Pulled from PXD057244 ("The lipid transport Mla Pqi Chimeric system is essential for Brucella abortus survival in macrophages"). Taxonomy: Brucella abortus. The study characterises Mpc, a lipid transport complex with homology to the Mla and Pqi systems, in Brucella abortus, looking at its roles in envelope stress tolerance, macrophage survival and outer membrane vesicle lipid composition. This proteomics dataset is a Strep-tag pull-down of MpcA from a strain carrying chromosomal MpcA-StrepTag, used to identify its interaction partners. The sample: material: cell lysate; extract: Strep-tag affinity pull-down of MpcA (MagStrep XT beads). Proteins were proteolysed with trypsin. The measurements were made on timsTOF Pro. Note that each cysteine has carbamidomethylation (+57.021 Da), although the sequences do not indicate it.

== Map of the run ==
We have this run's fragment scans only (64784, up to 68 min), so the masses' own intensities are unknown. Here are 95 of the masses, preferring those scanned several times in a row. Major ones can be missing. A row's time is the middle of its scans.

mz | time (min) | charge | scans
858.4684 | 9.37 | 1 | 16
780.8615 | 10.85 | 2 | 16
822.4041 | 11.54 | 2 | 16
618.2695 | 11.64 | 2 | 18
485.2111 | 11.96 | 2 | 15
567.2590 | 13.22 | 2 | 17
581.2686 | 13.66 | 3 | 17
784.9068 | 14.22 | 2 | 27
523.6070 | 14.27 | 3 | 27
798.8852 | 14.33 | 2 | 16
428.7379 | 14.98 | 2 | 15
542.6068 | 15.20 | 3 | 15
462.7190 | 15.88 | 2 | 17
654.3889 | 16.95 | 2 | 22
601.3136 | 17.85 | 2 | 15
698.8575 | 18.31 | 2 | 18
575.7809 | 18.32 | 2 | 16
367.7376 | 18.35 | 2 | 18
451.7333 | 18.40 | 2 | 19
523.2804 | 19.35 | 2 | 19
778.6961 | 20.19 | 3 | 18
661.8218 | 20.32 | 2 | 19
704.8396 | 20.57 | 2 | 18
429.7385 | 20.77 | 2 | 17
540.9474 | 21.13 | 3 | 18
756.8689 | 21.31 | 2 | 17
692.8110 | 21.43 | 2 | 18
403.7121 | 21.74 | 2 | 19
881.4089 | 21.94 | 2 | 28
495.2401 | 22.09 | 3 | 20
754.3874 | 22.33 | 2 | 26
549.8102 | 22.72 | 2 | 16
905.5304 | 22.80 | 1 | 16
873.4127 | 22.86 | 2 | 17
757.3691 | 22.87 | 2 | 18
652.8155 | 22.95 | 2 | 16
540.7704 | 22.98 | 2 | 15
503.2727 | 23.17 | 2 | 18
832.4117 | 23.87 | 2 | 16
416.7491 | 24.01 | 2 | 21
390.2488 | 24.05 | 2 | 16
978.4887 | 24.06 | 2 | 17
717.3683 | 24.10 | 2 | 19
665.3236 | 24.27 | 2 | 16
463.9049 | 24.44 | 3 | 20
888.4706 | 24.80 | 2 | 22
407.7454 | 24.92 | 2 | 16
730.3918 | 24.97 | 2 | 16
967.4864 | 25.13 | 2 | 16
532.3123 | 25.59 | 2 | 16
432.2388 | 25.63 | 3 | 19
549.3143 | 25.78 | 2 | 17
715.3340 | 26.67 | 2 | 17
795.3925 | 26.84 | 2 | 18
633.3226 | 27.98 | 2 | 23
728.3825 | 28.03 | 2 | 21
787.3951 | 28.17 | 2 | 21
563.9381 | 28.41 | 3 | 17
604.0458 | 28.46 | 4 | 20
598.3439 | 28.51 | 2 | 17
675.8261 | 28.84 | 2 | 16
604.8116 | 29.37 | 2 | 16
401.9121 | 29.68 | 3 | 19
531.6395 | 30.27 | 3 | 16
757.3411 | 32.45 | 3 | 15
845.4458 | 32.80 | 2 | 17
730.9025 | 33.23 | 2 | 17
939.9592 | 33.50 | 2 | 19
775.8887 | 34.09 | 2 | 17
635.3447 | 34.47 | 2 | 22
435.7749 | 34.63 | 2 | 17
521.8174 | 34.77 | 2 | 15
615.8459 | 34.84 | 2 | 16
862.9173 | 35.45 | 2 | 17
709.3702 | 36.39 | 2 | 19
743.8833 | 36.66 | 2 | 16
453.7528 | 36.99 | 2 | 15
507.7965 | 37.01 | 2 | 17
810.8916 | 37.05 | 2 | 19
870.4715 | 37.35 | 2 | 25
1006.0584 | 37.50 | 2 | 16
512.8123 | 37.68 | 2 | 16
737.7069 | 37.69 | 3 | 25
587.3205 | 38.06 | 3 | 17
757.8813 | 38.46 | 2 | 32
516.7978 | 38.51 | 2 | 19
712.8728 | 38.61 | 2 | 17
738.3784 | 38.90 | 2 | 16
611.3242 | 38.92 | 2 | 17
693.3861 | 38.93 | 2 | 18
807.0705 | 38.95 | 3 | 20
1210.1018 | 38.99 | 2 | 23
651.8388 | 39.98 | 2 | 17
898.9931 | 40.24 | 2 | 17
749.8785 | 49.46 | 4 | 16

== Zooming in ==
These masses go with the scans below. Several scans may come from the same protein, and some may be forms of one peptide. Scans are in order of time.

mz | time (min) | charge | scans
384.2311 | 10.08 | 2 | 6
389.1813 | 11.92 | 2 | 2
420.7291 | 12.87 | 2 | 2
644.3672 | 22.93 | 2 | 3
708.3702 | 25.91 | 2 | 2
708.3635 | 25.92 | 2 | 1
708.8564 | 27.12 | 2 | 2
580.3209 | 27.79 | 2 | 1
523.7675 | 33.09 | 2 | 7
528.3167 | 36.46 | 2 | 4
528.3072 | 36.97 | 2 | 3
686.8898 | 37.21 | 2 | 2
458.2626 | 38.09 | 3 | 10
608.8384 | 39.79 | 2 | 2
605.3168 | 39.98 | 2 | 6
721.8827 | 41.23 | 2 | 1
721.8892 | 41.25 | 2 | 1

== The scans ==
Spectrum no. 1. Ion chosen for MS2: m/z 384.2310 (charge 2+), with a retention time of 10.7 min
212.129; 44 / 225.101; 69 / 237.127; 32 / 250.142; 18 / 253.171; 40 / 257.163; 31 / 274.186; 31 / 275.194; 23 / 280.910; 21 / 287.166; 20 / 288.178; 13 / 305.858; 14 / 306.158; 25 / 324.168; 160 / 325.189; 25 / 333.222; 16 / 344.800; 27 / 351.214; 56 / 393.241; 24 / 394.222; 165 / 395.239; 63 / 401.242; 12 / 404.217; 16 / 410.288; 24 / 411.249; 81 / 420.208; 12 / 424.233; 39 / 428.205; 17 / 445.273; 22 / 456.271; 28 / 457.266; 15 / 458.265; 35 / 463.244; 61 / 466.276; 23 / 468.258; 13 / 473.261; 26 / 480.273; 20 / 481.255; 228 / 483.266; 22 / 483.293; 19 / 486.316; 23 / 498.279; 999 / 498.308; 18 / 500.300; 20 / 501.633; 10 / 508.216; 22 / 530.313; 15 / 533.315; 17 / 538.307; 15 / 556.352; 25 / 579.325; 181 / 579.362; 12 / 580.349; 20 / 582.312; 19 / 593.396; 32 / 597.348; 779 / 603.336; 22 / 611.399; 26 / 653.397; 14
Peaks accounted for: y(2)+ = 274.186 | y(3)+ = 411.249 | y(4)+ = 498.279 | y(5)+ = 597.348 | y(2)-NH3+ = 257.163 | y(3)-NH3+ = 394.222 | y(4)-H2O+ = 480.273 | y(4)-NH3+ = 481.255 | y(5)-H2O+ = 579.325 | int VSH-H2O = 306.158 | int VSH = 324.168
Sequence: GLVSHVR, probability 0.98
Source protein: N-acetylmuramoyl-L-alanine amidase (BruAb1_0925, Q57DJ5)

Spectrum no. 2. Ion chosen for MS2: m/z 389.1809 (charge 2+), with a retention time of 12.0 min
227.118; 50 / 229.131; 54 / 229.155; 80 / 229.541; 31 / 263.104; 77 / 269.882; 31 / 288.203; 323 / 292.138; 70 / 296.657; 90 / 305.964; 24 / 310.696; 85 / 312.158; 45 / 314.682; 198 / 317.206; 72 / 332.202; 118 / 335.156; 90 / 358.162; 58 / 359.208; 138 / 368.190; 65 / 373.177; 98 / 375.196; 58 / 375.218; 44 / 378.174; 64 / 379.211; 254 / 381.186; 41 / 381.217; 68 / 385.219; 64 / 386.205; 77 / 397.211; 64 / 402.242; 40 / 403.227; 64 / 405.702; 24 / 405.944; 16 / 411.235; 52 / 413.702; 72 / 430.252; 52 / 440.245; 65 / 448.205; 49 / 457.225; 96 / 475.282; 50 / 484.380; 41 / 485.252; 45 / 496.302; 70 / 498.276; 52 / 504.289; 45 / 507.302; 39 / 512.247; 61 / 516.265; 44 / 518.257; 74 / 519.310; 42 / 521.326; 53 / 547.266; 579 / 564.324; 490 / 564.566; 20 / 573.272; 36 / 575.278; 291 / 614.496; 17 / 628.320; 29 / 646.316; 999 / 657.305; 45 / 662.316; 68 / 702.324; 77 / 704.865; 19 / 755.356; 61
Peaks accounted for: y(2)+ = 288.203 | y(3)+ = 403.227 | y(4)+ = 518.257 | y(5)+ = 575.278 | y(6)+ = 646.316 | y(3)-H2O+ = 385.219 | y(3)-NH3+ = 386.205
Sequence: MAGDDLR, probability 0.99
Source protein: N-acetylmuramoyl-L-alanine amidase (BruAb1_0925, Q57DJ5)

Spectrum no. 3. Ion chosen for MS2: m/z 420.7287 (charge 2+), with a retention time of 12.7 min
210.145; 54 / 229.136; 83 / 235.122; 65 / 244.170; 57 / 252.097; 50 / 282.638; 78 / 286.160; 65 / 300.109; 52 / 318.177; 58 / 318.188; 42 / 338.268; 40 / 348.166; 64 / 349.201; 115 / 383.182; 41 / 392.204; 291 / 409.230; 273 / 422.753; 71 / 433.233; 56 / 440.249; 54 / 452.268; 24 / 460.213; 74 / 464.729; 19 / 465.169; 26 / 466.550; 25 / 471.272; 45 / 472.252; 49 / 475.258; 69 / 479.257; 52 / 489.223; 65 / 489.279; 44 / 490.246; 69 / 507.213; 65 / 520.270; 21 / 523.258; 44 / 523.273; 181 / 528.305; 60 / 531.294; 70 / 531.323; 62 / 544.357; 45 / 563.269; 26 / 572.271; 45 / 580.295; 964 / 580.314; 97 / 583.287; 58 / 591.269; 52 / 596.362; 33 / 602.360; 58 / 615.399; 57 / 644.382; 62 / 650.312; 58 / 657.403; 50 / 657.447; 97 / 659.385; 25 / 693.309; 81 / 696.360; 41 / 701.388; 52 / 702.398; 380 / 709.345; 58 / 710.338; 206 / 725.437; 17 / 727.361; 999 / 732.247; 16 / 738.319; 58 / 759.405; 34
Peaks accounted for: y(3)+ = 409.230 | y(4)+ = 523.273 | y(5)+ = 580.295 | y(6)+ = 727.361 | b(3)+ = 318.177 | y(3)-NH3+ = 392.204 | y(5)-NH3+ = 563.269 | y(6)-NH3+ = 710.338
Sequence: LFGNPHR, probability 0.99
Source protein: N-acetylmuramoyl-L-alanine amidase (BruAb1_0925, Q57DJ5)

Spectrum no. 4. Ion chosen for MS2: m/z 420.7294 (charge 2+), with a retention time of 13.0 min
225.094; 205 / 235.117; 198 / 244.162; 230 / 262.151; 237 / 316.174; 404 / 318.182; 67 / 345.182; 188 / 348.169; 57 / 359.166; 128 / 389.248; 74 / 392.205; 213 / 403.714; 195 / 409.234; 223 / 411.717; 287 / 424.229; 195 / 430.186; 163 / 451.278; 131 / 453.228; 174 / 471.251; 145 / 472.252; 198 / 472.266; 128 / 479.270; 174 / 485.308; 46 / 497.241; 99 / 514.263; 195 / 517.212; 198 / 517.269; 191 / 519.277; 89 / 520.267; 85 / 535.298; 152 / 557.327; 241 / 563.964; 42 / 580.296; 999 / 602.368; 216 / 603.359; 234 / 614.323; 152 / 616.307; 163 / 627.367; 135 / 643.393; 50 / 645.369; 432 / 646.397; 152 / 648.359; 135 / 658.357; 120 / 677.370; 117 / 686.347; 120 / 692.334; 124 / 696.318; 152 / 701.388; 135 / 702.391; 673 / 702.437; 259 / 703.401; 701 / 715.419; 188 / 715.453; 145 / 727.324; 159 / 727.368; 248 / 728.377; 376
Same precursor as scan 3 and at about the same time. The peaks in common include that scan's b(3)+, y(3)+, y(5)+ and y(6)+.
Peaks accounted for: y(3)+ = 409.234 | y(5)+ = 580.296 | y(6)+ = 727.368 | b(3)+ = 318.182 | y(3)-NH3+ = 392.205 | precursor-H2O++ = 411.717
Sequence: LFGNPHR, probability 0.90
Source protein: N-acetylmuramoyl-L-alanine amidase (BruAb1_0925, Q57DJ5)

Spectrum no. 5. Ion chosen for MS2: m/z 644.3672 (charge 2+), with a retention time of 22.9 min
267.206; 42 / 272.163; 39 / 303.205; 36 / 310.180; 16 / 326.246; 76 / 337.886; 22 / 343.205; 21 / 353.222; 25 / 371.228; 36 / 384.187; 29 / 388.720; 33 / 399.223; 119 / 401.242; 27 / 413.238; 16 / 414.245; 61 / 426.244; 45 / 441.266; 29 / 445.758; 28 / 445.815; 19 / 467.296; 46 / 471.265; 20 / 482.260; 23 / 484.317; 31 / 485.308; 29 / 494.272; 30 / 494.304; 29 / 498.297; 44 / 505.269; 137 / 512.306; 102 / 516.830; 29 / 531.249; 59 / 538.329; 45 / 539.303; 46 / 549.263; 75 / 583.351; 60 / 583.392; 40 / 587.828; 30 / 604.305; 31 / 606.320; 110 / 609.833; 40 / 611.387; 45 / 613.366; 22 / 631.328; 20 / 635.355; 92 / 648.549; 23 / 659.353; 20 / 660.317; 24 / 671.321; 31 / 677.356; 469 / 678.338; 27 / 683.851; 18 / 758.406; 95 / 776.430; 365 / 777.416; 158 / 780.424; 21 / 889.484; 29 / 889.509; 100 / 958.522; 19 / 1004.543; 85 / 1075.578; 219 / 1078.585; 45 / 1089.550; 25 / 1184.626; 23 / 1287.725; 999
Peaks accounted for: y(4)+ = 505.269 | y(5)+ = 606.320 | y(6)+ = 677.356 | y(7)+ = 776.430 | y(7)++ = 388.720 | y(8)+ = 889.509 | y(9)+ = 1004.543 | y(10)+ = 1075.578 | y(11)++ = 587.828 | b(4)+ = 399.223 | b(5)+ = 512.306 | b(6)+ = 611.387 | y(6)-H2O+ = 659.353 | y(7)-H2O+ = 758.406 | b(5)-H2O+ = 494.304 | a(4)+ = 371.228 | a(5)+ = 484.317 | precursor-H2O++ = 635.355 | precursor+ = 1287.725 | int VAT = 272.163
Sequence: LVADIVATSDRK, probability 0.99
Source protein: N-acetylmuramoyl-L-alanine amidase (BruAb1_0925, Q57DJ5)

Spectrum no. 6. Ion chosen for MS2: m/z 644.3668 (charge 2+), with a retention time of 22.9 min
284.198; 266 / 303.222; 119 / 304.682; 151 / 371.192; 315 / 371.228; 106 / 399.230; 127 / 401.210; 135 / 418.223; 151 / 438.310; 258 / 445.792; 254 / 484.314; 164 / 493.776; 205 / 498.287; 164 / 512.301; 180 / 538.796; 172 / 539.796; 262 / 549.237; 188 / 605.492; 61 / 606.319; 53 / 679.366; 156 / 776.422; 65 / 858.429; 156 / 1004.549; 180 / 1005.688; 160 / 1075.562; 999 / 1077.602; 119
Same precursor as scan 5 and at about the same time. Shared peaks include scan 5's b(4)+, b(5)+, y(5)+, y(7)+, y(9)+ and y(10)+.
Peaks accounted for: y(5)+ = 606.319 | y(7)+ = 776.422 | y(9)+ = 1004.549 | y(10)+ = 1075.562 | b(3)+ = 284.198 | b(4)+ = 399.230 | b(5)+ = 512.301 | y(3)-NH3+ = 401.210 | y(9)-H2O++ = 493.776 | a(4)+ = 371.228 | a(5)+ = 484.314
Sequence: LVADIVATSDRK, probability 0.90
Source protein: N-acetylmuramoyl-L-alanine amidase (BruAb1_0925, Q57DJ5)

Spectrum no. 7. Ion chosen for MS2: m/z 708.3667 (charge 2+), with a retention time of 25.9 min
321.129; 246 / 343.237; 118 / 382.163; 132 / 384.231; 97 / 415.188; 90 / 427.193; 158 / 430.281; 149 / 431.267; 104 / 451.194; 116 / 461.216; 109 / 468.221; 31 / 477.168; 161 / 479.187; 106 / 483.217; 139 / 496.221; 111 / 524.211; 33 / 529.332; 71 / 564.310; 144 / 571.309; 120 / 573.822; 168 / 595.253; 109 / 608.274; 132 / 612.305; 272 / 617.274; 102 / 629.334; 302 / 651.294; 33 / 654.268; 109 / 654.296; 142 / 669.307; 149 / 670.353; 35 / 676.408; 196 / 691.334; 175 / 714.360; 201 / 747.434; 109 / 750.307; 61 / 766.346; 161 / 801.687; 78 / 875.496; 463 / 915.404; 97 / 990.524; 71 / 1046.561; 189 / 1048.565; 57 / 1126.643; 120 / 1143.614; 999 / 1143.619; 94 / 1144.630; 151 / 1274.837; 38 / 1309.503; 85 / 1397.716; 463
Peaks accounted for: y(3)+ = 343.237 | y(5)+ = 529.332 | y(6)+ = 676.408 | y(7)+ = 747.434 | y(9)+ = 875.496 | y(11)+ = 1046.561 | y(12)+ = 1143.614 | y(13)++ = 629.334 | b(5)+ = 427.193 | b(8)+ = 669.307 | b(6)-NH3+ = 524.211 | b(8)-H2O+ = 651.294 | int PGNGAA = 468.221
Sequence: ASNPGNGAAFVSPVK, probability 0.99
Source protein: NADH-quinone oxidoreductase (nuoG, Q57DU5)

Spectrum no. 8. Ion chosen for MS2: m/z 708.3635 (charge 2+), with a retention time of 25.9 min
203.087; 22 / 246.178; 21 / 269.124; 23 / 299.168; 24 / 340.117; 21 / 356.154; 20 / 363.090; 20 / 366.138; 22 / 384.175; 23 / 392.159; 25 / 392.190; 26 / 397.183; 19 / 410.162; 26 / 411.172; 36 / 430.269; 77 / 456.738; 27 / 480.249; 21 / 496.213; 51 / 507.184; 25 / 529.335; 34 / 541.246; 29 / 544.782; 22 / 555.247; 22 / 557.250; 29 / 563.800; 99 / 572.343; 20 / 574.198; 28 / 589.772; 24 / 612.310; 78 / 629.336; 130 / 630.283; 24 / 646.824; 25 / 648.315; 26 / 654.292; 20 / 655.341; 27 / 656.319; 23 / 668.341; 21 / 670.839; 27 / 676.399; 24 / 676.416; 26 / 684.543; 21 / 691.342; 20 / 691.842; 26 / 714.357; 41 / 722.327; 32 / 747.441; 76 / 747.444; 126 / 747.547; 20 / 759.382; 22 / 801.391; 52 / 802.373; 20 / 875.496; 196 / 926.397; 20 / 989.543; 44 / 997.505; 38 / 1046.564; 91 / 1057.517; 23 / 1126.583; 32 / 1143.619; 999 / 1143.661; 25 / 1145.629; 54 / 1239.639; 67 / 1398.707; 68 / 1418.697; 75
The same precursor as scan 7 and at about the same time. Shared peaks include that scan's y(5)+, y(6)+, y(7)+, y(9)+, y(11)+, y(12)+ and y(13)++.
Peaks accounted for: y(2)+ = 246.178 | y(4)+ = 430.269 | y(5)+ = 529.335 | y(6)+ = 676.399 | y(7)+ = 747.441 | y(9)+ = 875.496 | y(10)+ = 989.543 | y(11)+ = 1046.564 | y(12)+ = 1143.619 | y(13)++ = 629.336 | b(6)+ = 541.246 | y(12)-NH3+ = 1126.583 | y(12)-NH3++ = 563.800 | y(13)-H2O+ = 1239.639 | b(5)-NH3+ = 410.162 | b(9)-H2O+ = 722.327 | int NPG = 269.124 | int PGNGA = 397.183
Sequence: ASNPGNGAAFVSPVK, probability 0.90
Source protein: NADH-quinone oxidoreductase (nuoG, Q57DU5)

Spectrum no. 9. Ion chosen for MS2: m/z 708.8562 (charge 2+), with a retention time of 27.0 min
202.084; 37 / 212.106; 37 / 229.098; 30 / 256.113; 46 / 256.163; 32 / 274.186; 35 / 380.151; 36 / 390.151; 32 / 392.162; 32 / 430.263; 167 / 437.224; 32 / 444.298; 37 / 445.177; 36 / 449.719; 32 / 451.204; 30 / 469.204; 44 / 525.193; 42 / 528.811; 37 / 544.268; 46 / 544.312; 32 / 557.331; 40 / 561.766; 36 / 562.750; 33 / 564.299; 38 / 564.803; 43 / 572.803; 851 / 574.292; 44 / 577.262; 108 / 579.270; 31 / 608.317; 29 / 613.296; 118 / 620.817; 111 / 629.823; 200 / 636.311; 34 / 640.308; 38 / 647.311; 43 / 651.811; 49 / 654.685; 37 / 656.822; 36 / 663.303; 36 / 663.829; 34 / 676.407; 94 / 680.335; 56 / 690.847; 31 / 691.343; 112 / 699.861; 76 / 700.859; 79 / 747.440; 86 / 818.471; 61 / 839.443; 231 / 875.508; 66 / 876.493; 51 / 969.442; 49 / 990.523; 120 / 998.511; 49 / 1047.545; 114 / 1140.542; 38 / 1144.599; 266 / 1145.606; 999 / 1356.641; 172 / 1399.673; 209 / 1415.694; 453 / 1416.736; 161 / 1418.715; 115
Against scan 7, this peptide measures about 0.98 Da heavier. Shared peaks include scan 7's y(6)+ and y(7)+. Moved by the same mass, divided by the ion's charge: scan 7's y(11)+ to 1047.545, y(12)+ to 1144.599, y(13)++ to 629.823.
Peaks accounted for: y(4)+ = 430.263 | y(6)+ = 676.407 | y(7)+ = 747.440 | y(8)+ = 818.471 | y(10)+ = 990.523 | y(11)+ = 1047.545 | y(12)+ = 1144.599 | y(12)++ = 572.803 | y(13)++ = 629.823 | y(13)-H2O++ = 620.817 | b(6)-NH3+ = 525.193 | b(11)-H2O+ = 969.442 | int PGN(+0.98)GAA = 469.204
Sequence: ASNPGN(+0.98)GAAFVSPVK, probability 0.99
Source protein: NADH-quinone oxidoreductase (nuoG, Q57DU5)

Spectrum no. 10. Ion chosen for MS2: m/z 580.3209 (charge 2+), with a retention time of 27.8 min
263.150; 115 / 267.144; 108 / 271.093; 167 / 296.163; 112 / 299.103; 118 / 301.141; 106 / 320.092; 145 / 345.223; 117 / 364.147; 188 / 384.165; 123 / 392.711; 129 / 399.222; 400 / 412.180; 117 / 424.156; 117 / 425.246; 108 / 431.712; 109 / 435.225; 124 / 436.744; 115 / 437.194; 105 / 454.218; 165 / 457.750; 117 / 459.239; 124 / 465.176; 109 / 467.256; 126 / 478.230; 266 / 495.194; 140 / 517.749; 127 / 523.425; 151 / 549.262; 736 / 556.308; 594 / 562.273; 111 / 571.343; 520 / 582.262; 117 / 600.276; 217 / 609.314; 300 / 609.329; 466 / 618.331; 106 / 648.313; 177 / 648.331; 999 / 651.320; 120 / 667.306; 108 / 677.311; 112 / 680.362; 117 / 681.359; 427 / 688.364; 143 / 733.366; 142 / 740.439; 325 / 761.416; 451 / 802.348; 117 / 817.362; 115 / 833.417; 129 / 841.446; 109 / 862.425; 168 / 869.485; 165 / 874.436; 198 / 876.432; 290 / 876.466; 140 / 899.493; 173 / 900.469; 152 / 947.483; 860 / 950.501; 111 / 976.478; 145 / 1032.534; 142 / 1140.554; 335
Relative to scan 6, this peptide measures about 128.09 Da lighter. Recurring here: scan 6's b(4)+. Moved by the same mass: scan 6's y(5)+ to 478.230 (y(4)+ here), y(7)+ to 648.331 (y(6)+ here), y(10)+ to 947.483 (y(9)+ here).
Peaks accounted for: y(4)+ = 478.230 | y(5)+ = 549.262 | y(6)+ = 648.331 | y(7)+ = 761.416 | y(8)+ = 876.432 | y(9)+ = 947.483 | b(4)+ = 399.222
Sequence: LVADIVATSDR, probability 0.99
Source protein: N-acetylmuramoyl-L-alanine amidase (BruAb1_0925, Q57DJ5)

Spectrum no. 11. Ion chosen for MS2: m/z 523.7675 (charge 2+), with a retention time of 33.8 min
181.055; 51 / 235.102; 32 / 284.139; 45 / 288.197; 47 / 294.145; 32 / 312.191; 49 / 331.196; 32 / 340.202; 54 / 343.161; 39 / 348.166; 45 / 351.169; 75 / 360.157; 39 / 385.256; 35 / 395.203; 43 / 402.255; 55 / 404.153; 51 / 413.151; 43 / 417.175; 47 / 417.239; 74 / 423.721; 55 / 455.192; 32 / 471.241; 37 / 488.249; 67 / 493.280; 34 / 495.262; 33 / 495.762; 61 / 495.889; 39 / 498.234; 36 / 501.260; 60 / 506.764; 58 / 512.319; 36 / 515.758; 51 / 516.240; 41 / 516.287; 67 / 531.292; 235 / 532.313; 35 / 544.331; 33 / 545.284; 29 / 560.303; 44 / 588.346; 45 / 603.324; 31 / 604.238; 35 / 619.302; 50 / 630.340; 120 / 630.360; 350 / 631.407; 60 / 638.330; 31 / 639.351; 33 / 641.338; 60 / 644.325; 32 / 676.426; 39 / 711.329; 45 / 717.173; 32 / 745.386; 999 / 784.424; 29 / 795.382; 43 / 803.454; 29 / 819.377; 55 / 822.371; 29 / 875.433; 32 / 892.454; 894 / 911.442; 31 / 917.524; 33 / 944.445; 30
Peaks accounted for: y(4)+ = 531.292 | y(5)+ = 630.360 | y(6)+ = 745.386 | y(7)+ = 892.454 | y(8)++ = 495.262 | b(4)+ = 417.175 | b(5)+ = 516.240 | y(7)-NH3+ = 875.433 | b(3)-H2O+ = 284.139 | b(5)-H2O+ = 498.234 | a(5)+ = 488.249 | int VEN = 343.161 | int PFD = 360.157
Sequence: GPFDVENLR, probability 0.99
Source protein: N-acetylmuramoyl-L-alanine amidase (BruAb1_0925, Q57DJ5)

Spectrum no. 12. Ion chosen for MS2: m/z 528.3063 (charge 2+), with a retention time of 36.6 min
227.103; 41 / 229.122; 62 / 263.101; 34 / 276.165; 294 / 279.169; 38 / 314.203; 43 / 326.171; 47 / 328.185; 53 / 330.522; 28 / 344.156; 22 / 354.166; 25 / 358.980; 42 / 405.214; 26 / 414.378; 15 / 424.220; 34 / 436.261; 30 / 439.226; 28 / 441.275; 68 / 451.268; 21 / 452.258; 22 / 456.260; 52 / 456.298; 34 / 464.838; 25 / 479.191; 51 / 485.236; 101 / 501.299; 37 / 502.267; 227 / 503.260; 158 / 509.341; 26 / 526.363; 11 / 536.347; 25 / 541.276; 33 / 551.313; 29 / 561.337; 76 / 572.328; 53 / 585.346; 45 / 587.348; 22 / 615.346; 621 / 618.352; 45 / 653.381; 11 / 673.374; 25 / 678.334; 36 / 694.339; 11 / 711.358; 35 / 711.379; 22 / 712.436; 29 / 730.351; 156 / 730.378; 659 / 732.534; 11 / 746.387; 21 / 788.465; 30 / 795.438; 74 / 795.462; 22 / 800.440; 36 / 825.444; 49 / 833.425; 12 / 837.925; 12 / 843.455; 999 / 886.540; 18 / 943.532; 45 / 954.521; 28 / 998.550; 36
Peaks accounted for: y(2)+ = 276.165 | y(3)+ = 405.214 | y(4)+ = 502.267 | y(5)+ = 615.346 | y(6)+ = 730.378 | y(7)+ = 843.455 | b(4)+ = 441.275 | y(4)-NH3+ = 485.236 | y(7)-H2O+ = 825.444 | b(5)-H2O+ = 536.347 | int PE = 227.103 | int ID = 229.122 | int DLP = 326.171
Sequence: LVIDLPETR, probability 0.99
Source protein: N-acetylmuramoyl-L-alanine amidase (BruAb1_0925, Q57DJ5)

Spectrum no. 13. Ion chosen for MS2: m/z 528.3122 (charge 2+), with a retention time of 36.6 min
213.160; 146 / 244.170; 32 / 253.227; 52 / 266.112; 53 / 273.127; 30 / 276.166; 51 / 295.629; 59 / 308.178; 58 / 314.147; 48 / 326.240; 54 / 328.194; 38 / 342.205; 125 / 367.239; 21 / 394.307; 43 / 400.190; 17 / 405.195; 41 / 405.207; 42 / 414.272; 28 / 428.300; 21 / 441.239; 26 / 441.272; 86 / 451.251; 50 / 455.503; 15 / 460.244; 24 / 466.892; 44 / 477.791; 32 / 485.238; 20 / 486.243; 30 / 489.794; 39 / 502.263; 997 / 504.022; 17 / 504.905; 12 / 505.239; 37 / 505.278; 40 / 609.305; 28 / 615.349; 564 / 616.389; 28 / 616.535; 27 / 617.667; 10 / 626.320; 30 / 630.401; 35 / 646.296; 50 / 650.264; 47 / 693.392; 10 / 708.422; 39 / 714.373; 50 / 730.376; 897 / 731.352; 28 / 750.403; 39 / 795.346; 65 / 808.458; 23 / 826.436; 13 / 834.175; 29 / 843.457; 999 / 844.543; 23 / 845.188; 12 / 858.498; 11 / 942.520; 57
The same precursor as scan 12 and at about the same time. Recurring here: scan 12's b(4)+, y(2)+, y(3)+, y(4)+, y(5)+, y(6)+ and y(7)+.
Peaks accounted for: y(2)+ = 276.166 | y(3)+ = 405.207 | y(4)+ = 502.263 | y(5)+ = 615.349 | y(5)++ = 308.178 | y(6)+ = 730.376 | y(7)+ = 843.457 | y(8)+ = 942.520 | b(2)+ = 213.160 | b(3)+ = 326.240 | b(4)+ = 441.272 | y(4)-NH3+ = 485.238 | y(7)-NH3+ = 826.436 | int IDL = 342.205
Sequence: LVIDLPETR, probability 0.99
Source protein: N-acetylmuramoyl-L-alanine amidase (BruAb1_0925, Q57DJ5)

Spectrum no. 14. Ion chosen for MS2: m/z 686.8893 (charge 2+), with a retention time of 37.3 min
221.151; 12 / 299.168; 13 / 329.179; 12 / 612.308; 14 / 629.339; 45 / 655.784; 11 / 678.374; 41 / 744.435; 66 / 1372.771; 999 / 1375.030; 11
Peaks accounted for: y(6)+ = 744.435 | b(5)+ = 629.339 | b(5)-NH3+ = 612.308 | precursor-NH3++ = 678.374 | precursor+ = 1372.771
Sequence: RLPFDSLQQLR, probability 0.60
Source protein: NADH-quinone oxidoreductase (nuoG, Q57DU5), if the peptide is right

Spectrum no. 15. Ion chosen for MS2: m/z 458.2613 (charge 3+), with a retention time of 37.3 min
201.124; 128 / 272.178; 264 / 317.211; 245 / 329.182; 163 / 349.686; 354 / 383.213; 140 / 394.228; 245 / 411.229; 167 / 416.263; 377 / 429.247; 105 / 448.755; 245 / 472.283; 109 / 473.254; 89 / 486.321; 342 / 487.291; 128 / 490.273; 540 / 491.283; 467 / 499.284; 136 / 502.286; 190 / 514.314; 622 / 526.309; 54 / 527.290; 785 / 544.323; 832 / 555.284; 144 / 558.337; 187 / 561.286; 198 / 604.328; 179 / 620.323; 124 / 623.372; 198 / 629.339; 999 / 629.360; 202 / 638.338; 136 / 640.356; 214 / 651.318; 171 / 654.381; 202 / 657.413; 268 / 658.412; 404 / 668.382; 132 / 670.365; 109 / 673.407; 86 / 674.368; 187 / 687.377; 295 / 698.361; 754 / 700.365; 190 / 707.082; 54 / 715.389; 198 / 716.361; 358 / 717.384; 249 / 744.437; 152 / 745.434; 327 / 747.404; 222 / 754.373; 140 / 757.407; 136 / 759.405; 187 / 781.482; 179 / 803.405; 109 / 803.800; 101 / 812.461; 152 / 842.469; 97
Peaks accounted for: y(3)+ = 416.263 | y(4)+ = 544.323 | y(5)+ = 657.413 | y(6)+ = 744.437 | b(4)+ = 514.314 | b(5)+ = 629.339 | b(6)+ = 716.361 | y(4)-H2O+ = 526.309 | y(4)-NH3+ = 527.290 | b(6)-H2O+ = 698.361 | b(6)-H2O++ = 349.686 | a(4)+ = 486.321 | int SLQ = 329.182
Sequence: RLPFDSLQQLR, probability 0.99
Source protein: NADH-quinone oxidoreductase (nuoG, Q57DU5)

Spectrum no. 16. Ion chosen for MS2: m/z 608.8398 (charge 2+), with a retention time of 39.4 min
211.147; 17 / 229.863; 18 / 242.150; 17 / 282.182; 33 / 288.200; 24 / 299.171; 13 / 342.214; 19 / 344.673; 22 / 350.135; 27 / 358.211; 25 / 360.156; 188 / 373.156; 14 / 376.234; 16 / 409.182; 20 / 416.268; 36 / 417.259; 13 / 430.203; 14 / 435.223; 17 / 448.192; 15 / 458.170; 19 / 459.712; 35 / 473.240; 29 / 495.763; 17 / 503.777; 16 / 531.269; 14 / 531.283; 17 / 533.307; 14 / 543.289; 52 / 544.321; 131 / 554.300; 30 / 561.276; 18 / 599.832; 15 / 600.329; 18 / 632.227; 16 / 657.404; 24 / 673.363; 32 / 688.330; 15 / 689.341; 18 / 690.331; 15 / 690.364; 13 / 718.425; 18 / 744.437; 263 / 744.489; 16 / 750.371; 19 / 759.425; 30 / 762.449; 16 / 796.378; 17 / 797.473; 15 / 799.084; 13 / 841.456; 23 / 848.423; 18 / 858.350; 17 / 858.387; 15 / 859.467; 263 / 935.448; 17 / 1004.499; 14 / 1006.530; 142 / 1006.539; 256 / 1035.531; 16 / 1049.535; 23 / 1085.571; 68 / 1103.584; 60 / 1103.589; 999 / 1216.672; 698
Compared with scan 15, the neutral mass is about 156.10 Da lighter. Shared peaks include that scan's y(3)+, y(4)+, y(5)+ and y(6)+. Moved by the same mass: that scan's b(4)+ to 358.211 (b(3)+ here), b(5)+ to 473.240 (b(4)+ here).
Peaks accounted for: y(2)+ = 288.200 | y(3)+ = 416.268 | y(4)+ = 544.321 | y(5)+ = 657.404 | y(6)+ = 744.437 | y(7)+ = 859.467 | y(8)+ = 1006.530 | y(8)++ = 503.777 | y(9)+ = 1103.584 | b(2)+ = 211.147 | b(3)+ = 358.211 | b(4)+ = 473.240 | b(6)+ = 673.363 | y(7)-H2O+ = 841.456 | y(9)-H2O+ = 1085.571 | y(9)-H2O++ = 543.289 | precursor-H2O++ = 599.832 | precursor-NH3++ = 600.329 | precursor+ = 1216.672 | int FDS = 350.135 | int PFD = 360.156 | int PFDSLQ = 688.330
Sequence: LPFDSLQQLR, probability 0.99
Source protein: NADH-quinone oxidoreductase (nuoG, Q57DU5)

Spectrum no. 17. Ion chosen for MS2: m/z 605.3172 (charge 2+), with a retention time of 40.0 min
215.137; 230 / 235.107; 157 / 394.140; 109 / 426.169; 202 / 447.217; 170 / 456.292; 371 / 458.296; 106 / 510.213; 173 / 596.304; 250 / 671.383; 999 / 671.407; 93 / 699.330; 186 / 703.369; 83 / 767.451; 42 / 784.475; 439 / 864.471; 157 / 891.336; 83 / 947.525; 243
Peaks accounted for: y(4)+ = 456.292 | y(6)+ = 671.383 | y(7)+ = 784.475 | y(8)+ = 947.525 | b(3)+ = 426.169 | y(7)-NH3+ = 767.451 | a(2)+ = 235.107 | precursor-H2O++ = 596.304 | int LT = 215.137
Sequence: DFYLTNPIAR, probability 0.90
Source protein: NADH-quinone oxidoreductase (nuoG, Q57DU5)

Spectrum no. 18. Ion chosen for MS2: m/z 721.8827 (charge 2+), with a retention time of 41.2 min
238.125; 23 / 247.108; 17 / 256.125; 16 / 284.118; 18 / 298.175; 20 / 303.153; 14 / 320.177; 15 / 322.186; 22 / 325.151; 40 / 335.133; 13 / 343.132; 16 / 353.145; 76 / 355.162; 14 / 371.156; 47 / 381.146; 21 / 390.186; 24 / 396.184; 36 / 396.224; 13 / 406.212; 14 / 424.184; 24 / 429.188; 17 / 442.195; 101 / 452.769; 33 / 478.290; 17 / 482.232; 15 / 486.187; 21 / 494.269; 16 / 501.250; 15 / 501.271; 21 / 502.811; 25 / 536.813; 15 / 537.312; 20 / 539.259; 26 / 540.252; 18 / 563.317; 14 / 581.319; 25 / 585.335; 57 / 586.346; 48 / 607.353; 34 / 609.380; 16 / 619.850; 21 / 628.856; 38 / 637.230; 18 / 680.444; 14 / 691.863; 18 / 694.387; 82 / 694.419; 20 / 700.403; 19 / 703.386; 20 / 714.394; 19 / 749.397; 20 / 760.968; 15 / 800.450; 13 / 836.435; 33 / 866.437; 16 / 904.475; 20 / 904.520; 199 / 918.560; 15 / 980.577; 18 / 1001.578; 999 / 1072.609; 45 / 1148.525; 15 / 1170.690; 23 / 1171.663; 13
Peaks accounted for: y(2)+ = 322.186 | y(5)+ = 607.353 | y(6)+ = 694.387 | y(8)+ = 904.520 | y(8)++ = 452.769 | y(9)+ = 1001.578 | y(10)+ = 1072.609 | y(10)++ = 536.813 | y(11)++ = 585.335 | y(12)++ = 628.856 | b(4)+ = 371.156 | b(5)+ = 442.195 | b(8)+ = 749.397 | y(3)-NH3+ = 406.212 | y(12)-H2O++ = 619.850 | b(4)-H2O+ = 353.145 | b(5)-H2O+ = 424.184 | int PLS = 298.175 | int PAPPLS = 563.317 | y(10)++ isotope = 537.312
Sequence: ADSPAPPLSALTFR, probability 0.99
Source protein: N-acetylmuramoyl-L-alanine amidase (BruAb1_0925, Q57DJ5)

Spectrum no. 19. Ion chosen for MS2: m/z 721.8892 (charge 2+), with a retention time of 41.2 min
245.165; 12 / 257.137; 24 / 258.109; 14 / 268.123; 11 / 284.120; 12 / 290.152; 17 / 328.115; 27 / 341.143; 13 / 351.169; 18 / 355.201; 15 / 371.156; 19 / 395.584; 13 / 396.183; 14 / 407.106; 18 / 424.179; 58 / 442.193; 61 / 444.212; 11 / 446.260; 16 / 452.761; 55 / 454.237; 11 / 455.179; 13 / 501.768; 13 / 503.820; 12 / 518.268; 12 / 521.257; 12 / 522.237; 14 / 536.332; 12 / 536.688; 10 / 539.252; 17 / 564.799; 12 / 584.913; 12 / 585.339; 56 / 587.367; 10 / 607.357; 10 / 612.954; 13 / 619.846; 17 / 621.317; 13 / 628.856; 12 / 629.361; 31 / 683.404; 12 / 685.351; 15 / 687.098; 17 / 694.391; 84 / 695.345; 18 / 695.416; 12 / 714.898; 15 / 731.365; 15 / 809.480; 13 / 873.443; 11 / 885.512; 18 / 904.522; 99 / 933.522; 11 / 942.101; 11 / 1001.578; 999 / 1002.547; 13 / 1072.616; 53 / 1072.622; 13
Same precursor as scan 18 and at about the same time. The peaks in common include that scan's y(5)+, y(6)+, y(8)+, y(8)++, y(9)+, y(10)+, y(11)++ and y(12)++.
Peaks accounted for: y(5)+ = 607.357 | y(6)+ = 694.391 | y(8)+ = 904.522 | y(8)++ = 452.761 | y(9)+ = 1001.578 | y(10)+ = 1072.616 | y(11)++ = 585.339 | y(12)++ = 628.856 | b(4)+ = 371.156 | b(5)+ = 442.193 | b(6)+ = 539.252 | y(12)-H2O++ = 619.846 | b(5)-H2O+ = 424.179 | b(8)-H2O+ = 731.365
Sequence: ADSPAPPLSALTFR, probability 0.99
Source protein: N-acetylmuramoyl-L-alanine amidase (BruAb1_0925, Q57DJ5)

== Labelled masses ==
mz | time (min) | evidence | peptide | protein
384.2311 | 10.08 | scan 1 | GLVSHVR | N-acetylmuramoyl-L-alanine amidase (Q57DJ5)
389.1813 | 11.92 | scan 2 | MAGDDLR | N-acetylmuramoyl-L-alanine amidase (Q57DJ5)
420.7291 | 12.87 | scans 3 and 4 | LFGNPHR | N-acetylmuramoyl-L-alanine amidase (Q57DJ5)
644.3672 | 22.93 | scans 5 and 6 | LVADIVATSDRK | N-acetylmuramoyl-L-alanine amidase (Q57DJ5)
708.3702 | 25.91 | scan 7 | ASNPGNGAAFVSPVK | nuoG
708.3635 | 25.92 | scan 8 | ASNPGNGAAFVSPVK | nuoG
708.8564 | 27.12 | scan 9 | ASNPGN(+0.98)GAAFVSPVK | nuoG
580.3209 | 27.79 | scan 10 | LVADIVATSDR | N-acetylmuramoyl-L-alanine amidase (Q57DJ5)
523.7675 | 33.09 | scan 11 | GPFDVENLR | N-acetylmuramoyl-L-alanine amidase (Q57DJ5)
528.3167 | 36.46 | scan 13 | LVIDLPETR | N-acetylmuramoyl-L-alanine amidase (Q57DJ5)
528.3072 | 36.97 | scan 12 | LVIDLPETR | N-acetylmuramoyl-L-alanine amidase (Q57DJ5)
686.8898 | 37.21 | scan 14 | RLPFDSLQQLR (uncertain) | nuoG, if the peptide is right
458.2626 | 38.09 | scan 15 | RLPFDSLQQLR | nuoG
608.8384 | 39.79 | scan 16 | LPFDSLQQLR | nuoG
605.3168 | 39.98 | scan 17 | DFYLTNPIAR | nuoG
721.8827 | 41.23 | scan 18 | ADSPAPPLSALTFR | N-acetylmuramoyl-L-alanine amidase (Q57DJ5)
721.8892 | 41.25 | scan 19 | ADSPAPPLSALTFR | N-acetylmuramoyl-L-alanine amidase (Q57DJ5)

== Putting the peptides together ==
- Scans 1, 2, 3, 4, 5, 6, 10, 11, 12, 13, 18 and 19: 8 peptides of N-acetylmuramoyl-L-alanine amidase (BruAb1_0925, Q57DJ5). These scans cover residues 39-59, 76-91, 103-109, 126-134 and 146-157 of its 422 residues.
- Scans 7, 8, 9, 15, 16 and 17: 4 peptides of NADH-quinone oxidoreductase (nuoG, Q57DU5). These scans cover residues 608-618 and 649-673 of its 694 residues. Scan 14 may belong here too.